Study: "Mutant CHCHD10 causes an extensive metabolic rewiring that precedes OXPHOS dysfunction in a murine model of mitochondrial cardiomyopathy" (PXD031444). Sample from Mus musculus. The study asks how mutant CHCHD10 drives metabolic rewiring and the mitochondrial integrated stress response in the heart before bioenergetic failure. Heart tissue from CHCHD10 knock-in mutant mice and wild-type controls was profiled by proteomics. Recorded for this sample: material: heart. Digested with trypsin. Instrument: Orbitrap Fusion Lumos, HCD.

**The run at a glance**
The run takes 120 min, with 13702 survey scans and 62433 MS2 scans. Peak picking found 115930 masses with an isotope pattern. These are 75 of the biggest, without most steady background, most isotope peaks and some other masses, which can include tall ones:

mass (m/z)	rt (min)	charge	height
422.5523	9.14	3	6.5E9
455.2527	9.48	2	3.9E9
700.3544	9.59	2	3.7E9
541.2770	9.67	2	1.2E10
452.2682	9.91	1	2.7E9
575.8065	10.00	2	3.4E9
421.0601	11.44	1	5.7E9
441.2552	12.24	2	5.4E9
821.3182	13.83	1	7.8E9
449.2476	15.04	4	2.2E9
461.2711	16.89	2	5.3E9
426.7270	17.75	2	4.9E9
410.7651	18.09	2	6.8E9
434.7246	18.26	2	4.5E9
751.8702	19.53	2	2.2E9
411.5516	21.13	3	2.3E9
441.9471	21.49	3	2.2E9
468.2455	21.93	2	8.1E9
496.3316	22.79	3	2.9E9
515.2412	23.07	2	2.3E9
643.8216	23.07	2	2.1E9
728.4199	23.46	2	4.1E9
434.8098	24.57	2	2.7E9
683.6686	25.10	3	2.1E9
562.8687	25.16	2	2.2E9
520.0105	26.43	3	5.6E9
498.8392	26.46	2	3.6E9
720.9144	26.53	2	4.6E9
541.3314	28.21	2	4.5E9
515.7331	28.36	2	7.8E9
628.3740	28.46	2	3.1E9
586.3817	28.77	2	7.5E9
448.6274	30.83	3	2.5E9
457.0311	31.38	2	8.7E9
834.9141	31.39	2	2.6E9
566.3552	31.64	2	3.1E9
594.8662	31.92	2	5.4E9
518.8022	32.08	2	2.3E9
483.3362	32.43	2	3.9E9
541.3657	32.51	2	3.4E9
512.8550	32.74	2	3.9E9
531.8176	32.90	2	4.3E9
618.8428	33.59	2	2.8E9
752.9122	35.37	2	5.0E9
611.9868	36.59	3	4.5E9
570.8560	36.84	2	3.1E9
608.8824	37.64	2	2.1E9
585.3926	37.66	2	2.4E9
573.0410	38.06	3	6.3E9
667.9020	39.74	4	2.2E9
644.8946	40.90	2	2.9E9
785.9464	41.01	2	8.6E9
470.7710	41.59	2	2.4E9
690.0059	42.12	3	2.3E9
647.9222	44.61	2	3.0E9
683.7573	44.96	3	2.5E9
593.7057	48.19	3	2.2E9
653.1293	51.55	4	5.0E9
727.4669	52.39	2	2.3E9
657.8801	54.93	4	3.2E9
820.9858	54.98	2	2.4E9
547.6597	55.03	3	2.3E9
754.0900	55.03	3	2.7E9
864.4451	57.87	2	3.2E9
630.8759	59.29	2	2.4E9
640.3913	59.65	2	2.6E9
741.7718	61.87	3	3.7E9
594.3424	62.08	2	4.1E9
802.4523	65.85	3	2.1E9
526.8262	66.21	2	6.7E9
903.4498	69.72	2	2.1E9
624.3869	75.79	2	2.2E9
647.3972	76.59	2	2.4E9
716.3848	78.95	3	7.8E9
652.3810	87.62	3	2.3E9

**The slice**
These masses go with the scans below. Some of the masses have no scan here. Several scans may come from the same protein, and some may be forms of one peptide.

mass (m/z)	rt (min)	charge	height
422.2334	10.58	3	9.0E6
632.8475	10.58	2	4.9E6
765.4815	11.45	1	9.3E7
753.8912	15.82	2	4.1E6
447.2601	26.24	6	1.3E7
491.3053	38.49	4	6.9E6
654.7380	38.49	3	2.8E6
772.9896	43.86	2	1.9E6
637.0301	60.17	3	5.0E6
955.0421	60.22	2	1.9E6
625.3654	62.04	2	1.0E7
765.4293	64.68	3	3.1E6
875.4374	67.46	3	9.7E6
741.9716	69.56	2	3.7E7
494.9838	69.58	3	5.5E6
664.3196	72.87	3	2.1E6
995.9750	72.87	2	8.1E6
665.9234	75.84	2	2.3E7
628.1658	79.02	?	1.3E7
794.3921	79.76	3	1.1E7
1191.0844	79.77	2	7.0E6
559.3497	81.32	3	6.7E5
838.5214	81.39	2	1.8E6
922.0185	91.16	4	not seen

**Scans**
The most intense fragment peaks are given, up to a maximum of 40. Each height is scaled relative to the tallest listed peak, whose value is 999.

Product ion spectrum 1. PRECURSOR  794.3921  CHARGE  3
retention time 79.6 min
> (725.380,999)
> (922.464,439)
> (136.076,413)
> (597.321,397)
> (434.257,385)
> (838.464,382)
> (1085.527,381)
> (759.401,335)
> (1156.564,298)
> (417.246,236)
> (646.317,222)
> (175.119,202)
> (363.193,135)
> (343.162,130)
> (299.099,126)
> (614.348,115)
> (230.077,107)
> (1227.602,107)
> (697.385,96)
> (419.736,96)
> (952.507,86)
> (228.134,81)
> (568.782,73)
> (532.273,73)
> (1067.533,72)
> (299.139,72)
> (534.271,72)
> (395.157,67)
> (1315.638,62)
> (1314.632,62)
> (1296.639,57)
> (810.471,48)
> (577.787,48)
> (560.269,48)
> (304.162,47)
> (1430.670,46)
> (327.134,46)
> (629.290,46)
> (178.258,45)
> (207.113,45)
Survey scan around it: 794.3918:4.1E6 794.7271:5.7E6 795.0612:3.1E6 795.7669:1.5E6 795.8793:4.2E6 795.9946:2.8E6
Peak annotations: 725.380 (b(3)); 922.464 (y(7)); 136.076 (immonium Y); 597.321 (b(2)); 434.257 (b(1)); 838.464 (b(4)); 1085.527 (y(8)); 759.401 (y(6)); 1156.564 (y(9)); 417.246 (y(3)); 646.317 (y(5)); 175.119 (y(1)); 343.162 (LND internal); 230.077 (ND internal); 1227.602 (y(10)); 697.385 (a(3)); 952.507 (b(5)); 228.134 (LN internal); 532.273 (y(4)); 1067.533 (b(6)); 299.139 (YY-28 internal); 1315.638 (y(11) iso1); 1314.632 (y(11)); 1296.639 (b(9)); 810.471 (a(4)); 304.162 (y(2)); 327.134 (YY internal); 629.290 (y(5)-17)
Putative peptide: (tmtpro)-EYQLNDSAAYYLNDLER
Confidence: 0.99
Source protein: Guanine nucleotide-binding protein G(i) subunit alpha-2 (Gnai2, P08752)

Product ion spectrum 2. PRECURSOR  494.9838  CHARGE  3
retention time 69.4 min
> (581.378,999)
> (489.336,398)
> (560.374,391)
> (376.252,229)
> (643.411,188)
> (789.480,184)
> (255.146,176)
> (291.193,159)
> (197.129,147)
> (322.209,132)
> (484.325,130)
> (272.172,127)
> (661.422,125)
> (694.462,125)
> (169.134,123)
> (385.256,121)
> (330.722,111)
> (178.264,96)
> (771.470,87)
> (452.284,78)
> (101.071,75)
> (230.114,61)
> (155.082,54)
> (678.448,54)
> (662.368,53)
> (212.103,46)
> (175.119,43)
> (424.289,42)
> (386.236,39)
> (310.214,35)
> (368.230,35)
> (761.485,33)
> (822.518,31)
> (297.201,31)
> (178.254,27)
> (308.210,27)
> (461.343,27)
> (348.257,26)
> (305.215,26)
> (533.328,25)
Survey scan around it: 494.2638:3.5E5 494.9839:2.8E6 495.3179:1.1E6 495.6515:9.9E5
Peak annotations: 581.378 (y(5)); 489.336 (b(2)); 560.374 (b(3)); 376.252 (b(1)); 643.411 (b(4)-18); 789.480 (b(5)); 255.146 (y(2)-17); 291.193 (y(5)^2+); 197.129 (PV internal); 484.325 (y(4)); 272.172 (y(2)); 661.422 (b(4)); 694.462 (y(6)); 169.134 (PV-28 internal); 385.256 (y(3)); 771.470 (b(5)-18); 101.071 (immonium Q); 230.114 (TQ internal); 212.103 (TQ-18 internal); 175.119 (y(1)); 310.214 (LPV internal); 368.230 (y(3)-17); 761.485 (a(5)); 822.518 (y(7)); 461.343 (a(2)); 348.257 (a(1)); 305.215 (cleaved tag)
Putative peptide: (tmtpro)-ALATQLPVIPR
Confidence: 0.99
Source protein: Oxaloacetate tautomerase Fahd2a, mitochondrial (Fahd2a, Q3TC72)

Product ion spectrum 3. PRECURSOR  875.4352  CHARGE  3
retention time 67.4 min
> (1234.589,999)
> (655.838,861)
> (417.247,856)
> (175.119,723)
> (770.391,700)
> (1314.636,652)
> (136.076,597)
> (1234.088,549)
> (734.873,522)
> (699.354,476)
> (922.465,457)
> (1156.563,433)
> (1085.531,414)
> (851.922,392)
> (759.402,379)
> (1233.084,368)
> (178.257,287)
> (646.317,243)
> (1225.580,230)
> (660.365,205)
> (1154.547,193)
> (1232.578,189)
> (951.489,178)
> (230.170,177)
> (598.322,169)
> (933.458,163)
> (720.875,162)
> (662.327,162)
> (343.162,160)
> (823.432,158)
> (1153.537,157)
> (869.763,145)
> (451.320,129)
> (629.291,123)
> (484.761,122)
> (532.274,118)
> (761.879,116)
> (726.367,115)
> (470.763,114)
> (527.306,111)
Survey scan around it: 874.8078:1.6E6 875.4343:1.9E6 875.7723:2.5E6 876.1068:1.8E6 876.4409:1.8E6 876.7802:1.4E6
Relative to scan 1, this peptide measures about 243.13 Da heavier. Shared peaks include that scan's y(3), y(4), y(5), y(6), y(7), y(8), y(9) and y(11).
Peak annotations: 655.838 (b(8)^2+); 417.247 (y(3)); 175.119 (y(1)); 770.391 (b(11)^2+); 1314.636 (y(11)); 136.076 (immonium Y); 734.873 (b(10)^2+); 699.354 (b(9)^2+); 922.465 (y(7)); 1156.563 (y(9)); 1085.531 (y(8)); 851.922 (b(12)^2+); 759.402 (y(6)); 646.317 (y(5)); 660.365 (b(3)-17); 951.489 (b(5)-17); 598.322 (b(7)^2+); 933.458 (b(13)^2+); 343.162 (LND internal); 823.432 (b(4)-17); 869.763 (prec-17^3+); 629.291 (y(5)-17); 484.761 (b(5)^2+); 532.274 (y(4)); 761.879 (b(11)-17^2+)
Putative peptide: (tmtpro)-SREYQLNDSAAYYLNDLER
Confidence: 0.99
Source protein: Guanine nucleotide-binding protein G(i) subunit alpha-2 (Gnai2, P08752)

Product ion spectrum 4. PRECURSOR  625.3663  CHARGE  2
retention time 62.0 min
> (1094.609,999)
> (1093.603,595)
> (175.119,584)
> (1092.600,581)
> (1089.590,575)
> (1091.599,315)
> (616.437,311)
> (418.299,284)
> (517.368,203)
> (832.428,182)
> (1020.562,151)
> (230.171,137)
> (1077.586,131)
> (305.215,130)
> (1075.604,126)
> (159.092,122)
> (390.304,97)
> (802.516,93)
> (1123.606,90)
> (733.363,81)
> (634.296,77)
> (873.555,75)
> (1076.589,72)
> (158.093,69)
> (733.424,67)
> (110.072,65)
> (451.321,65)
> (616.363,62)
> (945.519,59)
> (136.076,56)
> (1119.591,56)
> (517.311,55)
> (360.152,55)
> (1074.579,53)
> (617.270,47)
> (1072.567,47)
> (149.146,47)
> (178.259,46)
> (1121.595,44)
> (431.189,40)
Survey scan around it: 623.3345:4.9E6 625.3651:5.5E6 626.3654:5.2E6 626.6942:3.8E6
Peak annotations: 175.119 (y(1)); 616.437 (b(3)); 418.299 (b(1)); 517.368 (b(2)); 832.428 (y(7)); 305.215 (cleaved tag); 1075.604 (b(7)); 159.092 (immonium W); 390.304 (a(1)); 802.516 (b(4)); 733.363 (y(6)); 634.296 (y(5)); 873.555 (b(5)); 158.093 (y(1)-17); 616.363 (prec-18^2+); 360.152 (y(3)-17); 617.270 (y(5)-17); 431.189 (y(4)-17)
Putative peptide: (tmtpro)-LVVWASDR
Confidence: 0.99
Source protein: Methylcrotonoyl-CoA carboxylase subunit alpha, mitochondrial (Mccc1, Q99MR8)

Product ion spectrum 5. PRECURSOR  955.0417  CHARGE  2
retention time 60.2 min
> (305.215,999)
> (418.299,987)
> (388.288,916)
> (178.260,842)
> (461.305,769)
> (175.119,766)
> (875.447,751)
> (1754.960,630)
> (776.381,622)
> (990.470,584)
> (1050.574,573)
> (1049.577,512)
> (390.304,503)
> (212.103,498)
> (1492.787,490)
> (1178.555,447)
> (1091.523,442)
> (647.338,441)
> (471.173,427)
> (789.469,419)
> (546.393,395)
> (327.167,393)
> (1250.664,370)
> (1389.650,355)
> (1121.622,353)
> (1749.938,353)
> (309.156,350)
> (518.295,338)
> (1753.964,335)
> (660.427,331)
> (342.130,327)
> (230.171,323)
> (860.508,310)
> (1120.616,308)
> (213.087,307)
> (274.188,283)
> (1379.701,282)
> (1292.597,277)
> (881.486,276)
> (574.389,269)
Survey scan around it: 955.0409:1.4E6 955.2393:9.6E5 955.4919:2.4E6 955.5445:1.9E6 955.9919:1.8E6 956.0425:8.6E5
Peak annotations: 305.215 (cleaved tag); 418.299 (b(1)); 175.119 (y(1)); 1050.574 (y(10) iso1); 1049.577 (y(10)); 390.304 (a(1)); 789.469 (b(4)); 1121.622 (y(11) iso1); 660.427 (b(3)); 860.508 (b(5)); 1120.616 (y(11)); 274.188 (y(2)); 881.486 (y(8))
Putative peptide: (tmtpro)-IIEEAPAPGINPEVR
Confidence: 0.99
Source protein: Methylcrotonoyl-CoA carboxylase subunit alpha, mitochondrial (Mccc1, Q99MR8)

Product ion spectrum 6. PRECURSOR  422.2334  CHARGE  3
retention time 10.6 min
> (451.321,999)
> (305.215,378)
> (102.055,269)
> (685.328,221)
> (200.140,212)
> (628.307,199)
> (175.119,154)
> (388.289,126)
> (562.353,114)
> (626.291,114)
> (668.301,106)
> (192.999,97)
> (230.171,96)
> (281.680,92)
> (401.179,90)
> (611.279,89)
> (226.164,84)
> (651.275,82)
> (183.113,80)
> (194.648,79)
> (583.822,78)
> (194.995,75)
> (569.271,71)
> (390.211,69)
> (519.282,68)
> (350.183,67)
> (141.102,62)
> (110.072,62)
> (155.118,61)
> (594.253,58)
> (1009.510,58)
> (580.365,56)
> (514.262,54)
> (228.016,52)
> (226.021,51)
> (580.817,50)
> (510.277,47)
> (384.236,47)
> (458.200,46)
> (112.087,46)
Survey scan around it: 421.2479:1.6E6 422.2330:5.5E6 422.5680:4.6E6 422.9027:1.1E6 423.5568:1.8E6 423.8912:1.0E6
Peak annotations: 451.321 (y(1)); 305.215 (cleaved tag); 102.055 (immonium E); 685.328 (b(6)); 200.140 (a(2)); 628.307 (b(5)); 562.353 (y(2)-18); 668.301 (b(6)-17); 281.680 (y(2)-18^2+); 401.179 (RED internal); 611.279 (b(5)-17); 226.164 (y(1)^2+); 519.282 (y(6)^2+); 580.365 (y(2)); 514.262 (LRED internal); 510.277 (y(6)-18^2+); 384.236 (b(3)); 458.200 (REDG internal); 112.087 (immonium R-17)
Putative peptide: NLREDGEK(tmtpro)
Confidence: 0.98
Source protein: Guanine nucleotide-binding protein G(i) subunit alpha-2 (Gnai2, P08752) (or a close relative)

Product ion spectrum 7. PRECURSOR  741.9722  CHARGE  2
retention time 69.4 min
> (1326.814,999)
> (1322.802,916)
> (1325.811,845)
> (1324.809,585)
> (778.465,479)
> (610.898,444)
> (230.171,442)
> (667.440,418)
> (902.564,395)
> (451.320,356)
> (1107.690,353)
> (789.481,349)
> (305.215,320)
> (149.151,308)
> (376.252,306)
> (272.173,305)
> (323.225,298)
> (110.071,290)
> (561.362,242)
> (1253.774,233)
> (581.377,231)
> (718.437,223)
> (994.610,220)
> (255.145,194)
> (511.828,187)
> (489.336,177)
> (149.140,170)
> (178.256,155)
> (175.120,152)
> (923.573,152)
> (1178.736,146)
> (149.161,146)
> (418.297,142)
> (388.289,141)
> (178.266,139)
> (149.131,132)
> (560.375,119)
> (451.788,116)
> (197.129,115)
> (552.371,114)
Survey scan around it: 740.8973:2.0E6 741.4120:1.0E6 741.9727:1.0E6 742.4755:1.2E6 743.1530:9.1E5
Same neutral mass as scan 2, in a different charge state and at about the same time. The peaks in common include that scan's b(1), b(2), b(3), b(5), y(1), y(2) and y(5).
Peak annotations: 902.564 (b(6)); 1107.690 (y(10)); 789.481 (b(5)); 305.215 (cleaved tag); 376.252 (b(1)); 272.173 (y(2)); 581.377 (y(5)); 994.610 (y(9)); 255.145 (y(2)-17); 489.336 (b(2)); 175.120 (y(1)); 923.573 (y(8)); 560.375 (b(3))
Putative peptide: (tmtpro)-ALATQLPVIPR
Confidence: 0.99
Source protein: Oxaloacetate tautomerase Fahd2a, mitochondrial (Fahd2a, Q3TC72)

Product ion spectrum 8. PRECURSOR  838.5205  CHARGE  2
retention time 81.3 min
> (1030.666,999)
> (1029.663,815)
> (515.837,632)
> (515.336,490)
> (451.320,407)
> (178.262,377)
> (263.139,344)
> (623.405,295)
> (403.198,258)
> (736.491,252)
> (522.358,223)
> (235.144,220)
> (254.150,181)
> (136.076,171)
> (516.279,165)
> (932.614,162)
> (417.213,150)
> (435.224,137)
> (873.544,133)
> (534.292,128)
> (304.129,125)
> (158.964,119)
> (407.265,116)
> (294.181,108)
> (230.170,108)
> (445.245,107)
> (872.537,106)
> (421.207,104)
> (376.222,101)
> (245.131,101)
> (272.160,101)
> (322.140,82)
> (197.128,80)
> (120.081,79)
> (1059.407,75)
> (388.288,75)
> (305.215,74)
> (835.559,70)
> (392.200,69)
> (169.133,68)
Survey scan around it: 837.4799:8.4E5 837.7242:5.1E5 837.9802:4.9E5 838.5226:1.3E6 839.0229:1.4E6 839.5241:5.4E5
Peak annotations: 1030.666 (y(7) iso1); 1029.663 (y(7)); 515.837 (y(7)^2+ iso1); 515.336 (y(7)^2+); 451.320 (y(1)); 263.139 (b(2)); 623.405 (y(3)); 736.491 (y(4)); 522.358 (y(2)); 235.144 (a(2)); 254.150 (ISA-18 internal); 136.076 (immonium Y); 516.279 (b(5)-18); 932.614 (y(6)); 534.292 (b(5)); 407.265 (IPPV internal); 294.181 (PPV internal); 445.245 (b(4)-18); 376.222 (b(3)); 245.131 (b(2)-18); 272.160 (ISA internal); 197.128 (PV internal); 305.215 (cleaved tag); 835.559 (y(5)); 169.133 (PV-28 internal)
Putative peptide: YVISAIPPVLTAK(tmtpro)
Confidence: 0.99
Source protein: Amine oxidase [flavin-containing] A (Maoa, Q64133)

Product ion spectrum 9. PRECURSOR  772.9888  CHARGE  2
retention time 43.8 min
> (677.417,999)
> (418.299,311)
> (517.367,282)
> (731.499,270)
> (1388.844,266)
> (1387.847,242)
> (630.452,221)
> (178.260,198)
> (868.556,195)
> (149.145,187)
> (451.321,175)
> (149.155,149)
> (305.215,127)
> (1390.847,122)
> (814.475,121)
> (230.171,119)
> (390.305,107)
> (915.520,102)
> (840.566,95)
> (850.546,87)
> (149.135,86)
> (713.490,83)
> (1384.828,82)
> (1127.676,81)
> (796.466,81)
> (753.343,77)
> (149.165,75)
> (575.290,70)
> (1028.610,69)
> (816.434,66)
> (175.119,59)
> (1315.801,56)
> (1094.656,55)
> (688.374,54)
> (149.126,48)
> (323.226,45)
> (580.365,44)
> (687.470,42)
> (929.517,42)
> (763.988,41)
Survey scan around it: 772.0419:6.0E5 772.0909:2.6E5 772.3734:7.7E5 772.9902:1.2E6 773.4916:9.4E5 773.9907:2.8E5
Peak annotations: 677.417 (y(3)); 418.299 (b(1)); 517.367 (b(2)); 731.499 (b(4)); 630.452 (b(3)); 868.556 (b(5)); 451.321 (y(1)); 305.215 (cleaved tag); 814.475 (y(4)); 390.305 (a(1)); 915.520 (y(5)); 840.566 (a(5)); 850.546 (b(5)-18); 713.490 (b(4)-18); 1127.676 (y(7)); 796.466 (y(4)-18); 1028.610 (y(6)); 1094.656 (b(7)); 580.365 (y(2)); 763.988 (prec-18^2+)
Putative peptide: (tmtpro)-LVLTHPEK(tmtpro)
Confidence: 0.99
Source protein: Protein disulfide-isomerase A4 (Pdia4, P08003)

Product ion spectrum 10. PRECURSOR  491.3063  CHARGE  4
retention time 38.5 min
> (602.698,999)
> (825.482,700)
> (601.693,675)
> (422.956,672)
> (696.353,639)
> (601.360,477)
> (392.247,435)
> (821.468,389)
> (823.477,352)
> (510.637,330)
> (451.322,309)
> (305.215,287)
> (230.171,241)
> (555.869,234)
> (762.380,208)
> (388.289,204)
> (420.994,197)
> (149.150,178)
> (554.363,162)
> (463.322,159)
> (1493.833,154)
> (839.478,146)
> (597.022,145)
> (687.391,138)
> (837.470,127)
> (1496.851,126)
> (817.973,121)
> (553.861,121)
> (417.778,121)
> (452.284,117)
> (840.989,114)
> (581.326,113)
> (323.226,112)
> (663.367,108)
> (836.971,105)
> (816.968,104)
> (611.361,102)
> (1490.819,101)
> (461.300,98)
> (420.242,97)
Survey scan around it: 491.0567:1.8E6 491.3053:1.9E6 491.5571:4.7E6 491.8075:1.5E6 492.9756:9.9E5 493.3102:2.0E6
Peak annotations: 422.956 (y(5)^3+); 696.353 (b(3)); 451.322 (y(1)); 305.215 (cleaved tag); 452.284 (b(1)); 581.326 (b(2)); 461.300 (y(6)^3+)
Putative peptide: (tmtpro)-FEDLNK(tmtpro)RK(tmtpro)
Confidence: 0.95
Source protein: Guanine nucleotide-binding protein G(i) subunit alpha-2 (Gnai2, P08752) (or a close relative)

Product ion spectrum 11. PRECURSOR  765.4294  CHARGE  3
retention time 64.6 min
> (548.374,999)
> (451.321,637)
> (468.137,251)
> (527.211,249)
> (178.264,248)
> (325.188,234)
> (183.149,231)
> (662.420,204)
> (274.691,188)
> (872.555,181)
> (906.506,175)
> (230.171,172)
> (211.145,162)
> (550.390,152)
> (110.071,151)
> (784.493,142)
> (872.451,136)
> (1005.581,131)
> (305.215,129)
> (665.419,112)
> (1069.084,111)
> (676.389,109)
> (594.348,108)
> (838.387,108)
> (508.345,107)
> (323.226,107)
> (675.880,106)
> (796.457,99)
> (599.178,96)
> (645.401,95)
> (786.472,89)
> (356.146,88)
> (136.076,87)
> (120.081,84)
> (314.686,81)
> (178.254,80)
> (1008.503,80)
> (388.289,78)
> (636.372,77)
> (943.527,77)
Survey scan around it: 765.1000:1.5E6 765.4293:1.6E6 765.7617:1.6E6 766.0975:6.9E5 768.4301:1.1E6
Peak annotations: 451.321 (y(1)); 325.188 (AGVP internal); 906.506 (b(7)); 110.071 (immonium H); 1005.581 (b(8)); 305.215 (cleaved tag); 508.345 (y(2)); 645.401 (y(3)); 136.076 (immonium Y); 636.372 (b(3))
Putative peptide: (tmtpro)-SIMAAAGVPVVEGYHGK(tmtpro)
Confidence: 0.90
Source protein: Methylcrotonoyl-CoA carboxylase subunit alpha, mitochondrial (Mccc1, Q99MR8)

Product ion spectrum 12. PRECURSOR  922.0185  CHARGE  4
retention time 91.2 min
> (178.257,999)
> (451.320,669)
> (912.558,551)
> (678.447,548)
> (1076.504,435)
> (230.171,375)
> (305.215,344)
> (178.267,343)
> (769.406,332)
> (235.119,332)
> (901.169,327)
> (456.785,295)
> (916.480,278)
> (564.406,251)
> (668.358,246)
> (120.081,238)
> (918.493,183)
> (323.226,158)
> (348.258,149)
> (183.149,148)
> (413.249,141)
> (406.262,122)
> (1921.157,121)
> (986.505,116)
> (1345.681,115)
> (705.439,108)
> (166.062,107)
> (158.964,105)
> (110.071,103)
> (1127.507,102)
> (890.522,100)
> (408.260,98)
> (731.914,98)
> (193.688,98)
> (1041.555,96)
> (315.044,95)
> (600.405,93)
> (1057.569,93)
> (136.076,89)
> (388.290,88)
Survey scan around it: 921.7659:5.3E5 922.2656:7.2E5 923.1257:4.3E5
Peak annotations: 451.320 (y(1)); 912.558 (y(5)); 678.447 (y(3)); 1076.504 (b(6)); 305.215 (cleaved tag); 769.406 (b(4)); 235.119 (PH internal); 456.785 (y(5)^2+); 916.480 (b(5)); 564.406 (y(2)); 668.358 (b(3)); 120.081 (immonium F); 406.262 (b(1)); 110.071 (immonium H); 408.260 (y(4)^2+)
Putative peptide: (tmtpro)-TFDTFC(cam)PLGPALVTK(tmtpro)DTIADPHNLK(tmtpro) at M+1
Confidence: 0.90
Source protein: Oxaloacetate tautomerase Fahd2a, mitochondrial (Fahd2a, Q3TC72)

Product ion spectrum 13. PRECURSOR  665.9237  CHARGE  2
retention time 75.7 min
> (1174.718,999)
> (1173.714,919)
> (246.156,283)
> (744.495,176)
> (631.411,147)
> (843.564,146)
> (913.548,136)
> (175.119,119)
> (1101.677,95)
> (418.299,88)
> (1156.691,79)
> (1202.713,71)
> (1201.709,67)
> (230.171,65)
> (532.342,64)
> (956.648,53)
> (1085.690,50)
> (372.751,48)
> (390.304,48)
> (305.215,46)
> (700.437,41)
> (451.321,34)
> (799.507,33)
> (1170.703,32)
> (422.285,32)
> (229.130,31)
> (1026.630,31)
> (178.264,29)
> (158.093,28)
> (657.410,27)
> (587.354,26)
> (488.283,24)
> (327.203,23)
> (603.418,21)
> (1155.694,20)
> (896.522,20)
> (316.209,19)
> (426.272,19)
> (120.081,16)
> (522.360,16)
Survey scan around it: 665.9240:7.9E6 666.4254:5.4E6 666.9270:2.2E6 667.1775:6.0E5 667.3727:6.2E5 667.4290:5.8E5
Peak annotations: 246.156 (y(2)); 744.495 (b(4)); 631.411 (b(3)); 843.564 (b(5)); 913.548 (y(8)); 175.119 (y(1)); 418.299 (b(1)); 532.342 (b(2)); 956.648 (b(6)); 1085.690 (b(7)); 390.304 (a(1)); 305.215 (cleaved tag); 700.437 (y(6)); 799.507 (y(7)); 229.130 (y(2)-17); 158.093 (y(1)-17); 657.410 (prec-17^2+); 587.354 (y(5)); 488.283 (y(4)); 327.203 (NVL internal); 603.418 (a(3)); 896.522 (y(8)-17); 426.272 (NVLV internal)
Putative peptide: (tmtpro)-INVLVLEAR
Confidence: 0.99
Source protein: Amine oxidase [flavin-containing] A (Maoa, Q64133)

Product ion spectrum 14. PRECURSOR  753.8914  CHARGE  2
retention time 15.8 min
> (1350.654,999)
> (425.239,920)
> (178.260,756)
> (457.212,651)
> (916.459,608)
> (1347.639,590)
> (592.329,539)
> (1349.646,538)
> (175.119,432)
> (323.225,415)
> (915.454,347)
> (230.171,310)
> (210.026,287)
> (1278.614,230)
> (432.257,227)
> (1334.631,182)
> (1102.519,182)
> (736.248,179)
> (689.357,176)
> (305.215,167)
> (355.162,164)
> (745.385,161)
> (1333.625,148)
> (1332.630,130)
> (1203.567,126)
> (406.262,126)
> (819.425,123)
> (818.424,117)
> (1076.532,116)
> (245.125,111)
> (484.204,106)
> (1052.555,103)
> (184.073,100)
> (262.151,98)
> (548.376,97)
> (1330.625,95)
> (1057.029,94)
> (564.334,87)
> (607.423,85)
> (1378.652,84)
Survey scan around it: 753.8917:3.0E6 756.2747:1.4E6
Peak annotations: 592.329 (b(3)); 175.119 (y(1)); 915.454 (y(8)); 432.257 (y(4)); 689.357 (y(6)); 305.215 (cleaved tag); 355.162 (PEQ internal); 406.262 (b(1)); 819.425 (b(5) iso1); 818.424 (b(5)); 245.125 (y(2)-17); 484.204 (EPEQ internal); 262.151 (y(2)); 564.334 (a(3))
Putative peptide: (tmtpro)-TGEPEQEAVSR
Confidence: 0.99
Source protein: Drebrin-like protein (Dbnl, Q62418)

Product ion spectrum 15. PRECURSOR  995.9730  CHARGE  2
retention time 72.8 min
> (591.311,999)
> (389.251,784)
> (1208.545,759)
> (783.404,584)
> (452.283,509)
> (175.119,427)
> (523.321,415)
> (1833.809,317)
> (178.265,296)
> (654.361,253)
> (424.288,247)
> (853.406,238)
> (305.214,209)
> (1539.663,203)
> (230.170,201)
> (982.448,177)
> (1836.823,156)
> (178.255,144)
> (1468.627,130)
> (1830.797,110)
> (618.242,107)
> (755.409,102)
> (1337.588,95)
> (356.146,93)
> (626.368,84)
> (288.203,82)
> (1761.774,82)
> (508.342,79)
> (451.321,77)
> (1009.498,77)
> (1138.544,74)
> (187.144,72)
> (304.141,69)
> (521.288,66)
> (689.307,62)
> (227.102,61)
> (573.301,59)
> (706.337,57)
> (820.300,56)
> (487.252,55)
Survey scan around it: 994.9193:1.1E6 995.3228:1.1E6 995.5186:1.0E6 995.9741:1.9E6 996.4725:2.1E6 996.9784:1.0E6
Peak annotations: 591.311 (y(5)); 389.251 (y(3)); 1208.545 (y(10)); 783.404 (b(4)); 452.283 (b(1)); 175.119 (y(1)); 523.321 (b(2)); 654.361 (b(3)); 424.288 (a(1)); 853.406 (y(7)); 305.214 (cleaved tag); 1539.663 (y(13)); 982.448 (y(8)); 1468.627 (y(12)); 618.242 (PEEFD internal); 755.409 (a(4)); 1337.588 (y(11)); 356.146 (EPE internal); 626.368 (a(3)); 288.203 (y(2)); 1009.498 (b(6)); 1138.544 (b(7)); 689.307 (y(6)-17); 227.102 (EP internal); 573.301 (y(5)-18); 706.337 (y(6)); 487.252 (y(4)-17)
Putative peptide: (tmtpro)-FAMEPEEFDSDTLR
Confidence: 0.99
Source protein: Protein disulfide-isomerase A4 (Pdia4, P08003)

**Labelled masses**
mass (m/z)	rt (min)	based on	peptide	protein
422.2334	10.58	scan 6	NLREDGEK(tmtpro)	Gnai2 (or a close relative)
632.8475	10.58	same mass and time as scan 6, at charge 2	NLREDGEK(tmtpro)	Gnai2 (or a close relative)
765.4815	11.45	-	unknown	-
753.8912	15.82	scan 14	(tmtpro)-TGEPEQEAVSR	Dbnl
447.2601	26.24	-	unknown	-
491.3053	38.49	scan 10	(tmtpro)-FEDLNK(tmtpro)RK(tmtpro)	Gnai2 (or a close relative)
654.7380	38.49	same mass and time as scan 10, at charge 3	(tmtpro)-FEDLNK(tmtpro)RK(tmtpro)	Gnai2 (or a close relative)
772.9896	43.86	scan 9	(tmtpro)-LVLTHPEK(tmtpro)	Pdia4
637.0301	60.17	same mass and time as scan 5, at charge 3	(tmtpro)-IIEEAPAPGINPEVR	Mccc1
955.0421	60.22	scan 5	(tmtpro)-IIEEAPAPGINPEVR	Mccc1
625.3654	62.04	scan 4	(tmtpro)-LVVWASDR	Mccc1
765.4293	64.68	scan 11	(tmtpro)-SIMAAAGVPVVEGYHGK(tmtpro)	Mccc1
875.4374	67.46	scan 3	(tmtpro)-SREYQLNDSAAYYLNDLER	Gnai2
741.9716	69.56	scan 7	(tmtpro)-ALATQLPVIPR	Fahd2a
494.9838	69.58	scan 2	(tmtpro)-ALATQLPVIPR	Fahd2a
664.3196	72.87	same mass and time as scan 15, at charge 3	(tmtpro)-FAMEPEEFDSDTLR	Pdia4
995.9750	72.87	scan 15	(tmtpro)-FAMEPEEFDSDTLR	Pdia4
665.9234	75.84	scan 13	(tmtpro)-INVLVLEAR	Maoa
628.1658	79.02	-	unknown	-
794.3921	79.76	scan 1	(tmtpro)-EYQLNDSAAYYLNDLER	Gnai2
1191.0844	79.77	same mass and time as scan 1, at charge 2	(tmtpro)-EYQLNDSAAYYLNDLER	Gnai2
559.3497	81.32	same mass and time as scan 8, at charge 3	YVISAIPPVLTAK(tmtpro)	Maoa
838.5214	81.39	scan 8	YVISAIPPVLTAK(tmtpro)	Maoa
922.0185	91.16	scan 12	(tmtpro)-TFDTFC(cam)PLGPALVTK(tmtpro)DTIADPHNLK(tmtpro) at M+1	Fahd2a

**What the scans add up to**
- Scans 1, 3, 6 and 10: 4 peptides of Guanine nucleotide-binding protein G(i) subunit alpha-2 (Gnai2, P08752). These scans cover residues 22-29, 144-162 and 308-315 of its 355 residues. 2 of the peptides could also come from a close relative.
- Scans 2, 7 and 12: 2 peptides of Oxaloacetate tautomerase Fahd2a, mitochondrial (Fahd2a, Q3TC72). These scans cover residues 83-93 and 209-233 of its 313 residues.
- Scans 4, 5 and 11: 3 peptides of Methylcrotonoyl-CoA carboxylase subunit alpha, mitochondrial (Mccc1, Q99MR8). These scans cover residues 164-180, 281-295 and 433-440 of its 717 residues.
- Scans 8 and 13: 2 peptides of Amine oxidase [flavin-containing] A (Maoa, Q64133). These scans cover residues 37-45 and 268-280 of its 526 residues.
- Scans 9 and 15: 2 peptides of Protein disulfide-isomerase A4 (Pdia4, P08003). These scans cover residues 348-355 and 479-492 of its 638 residues.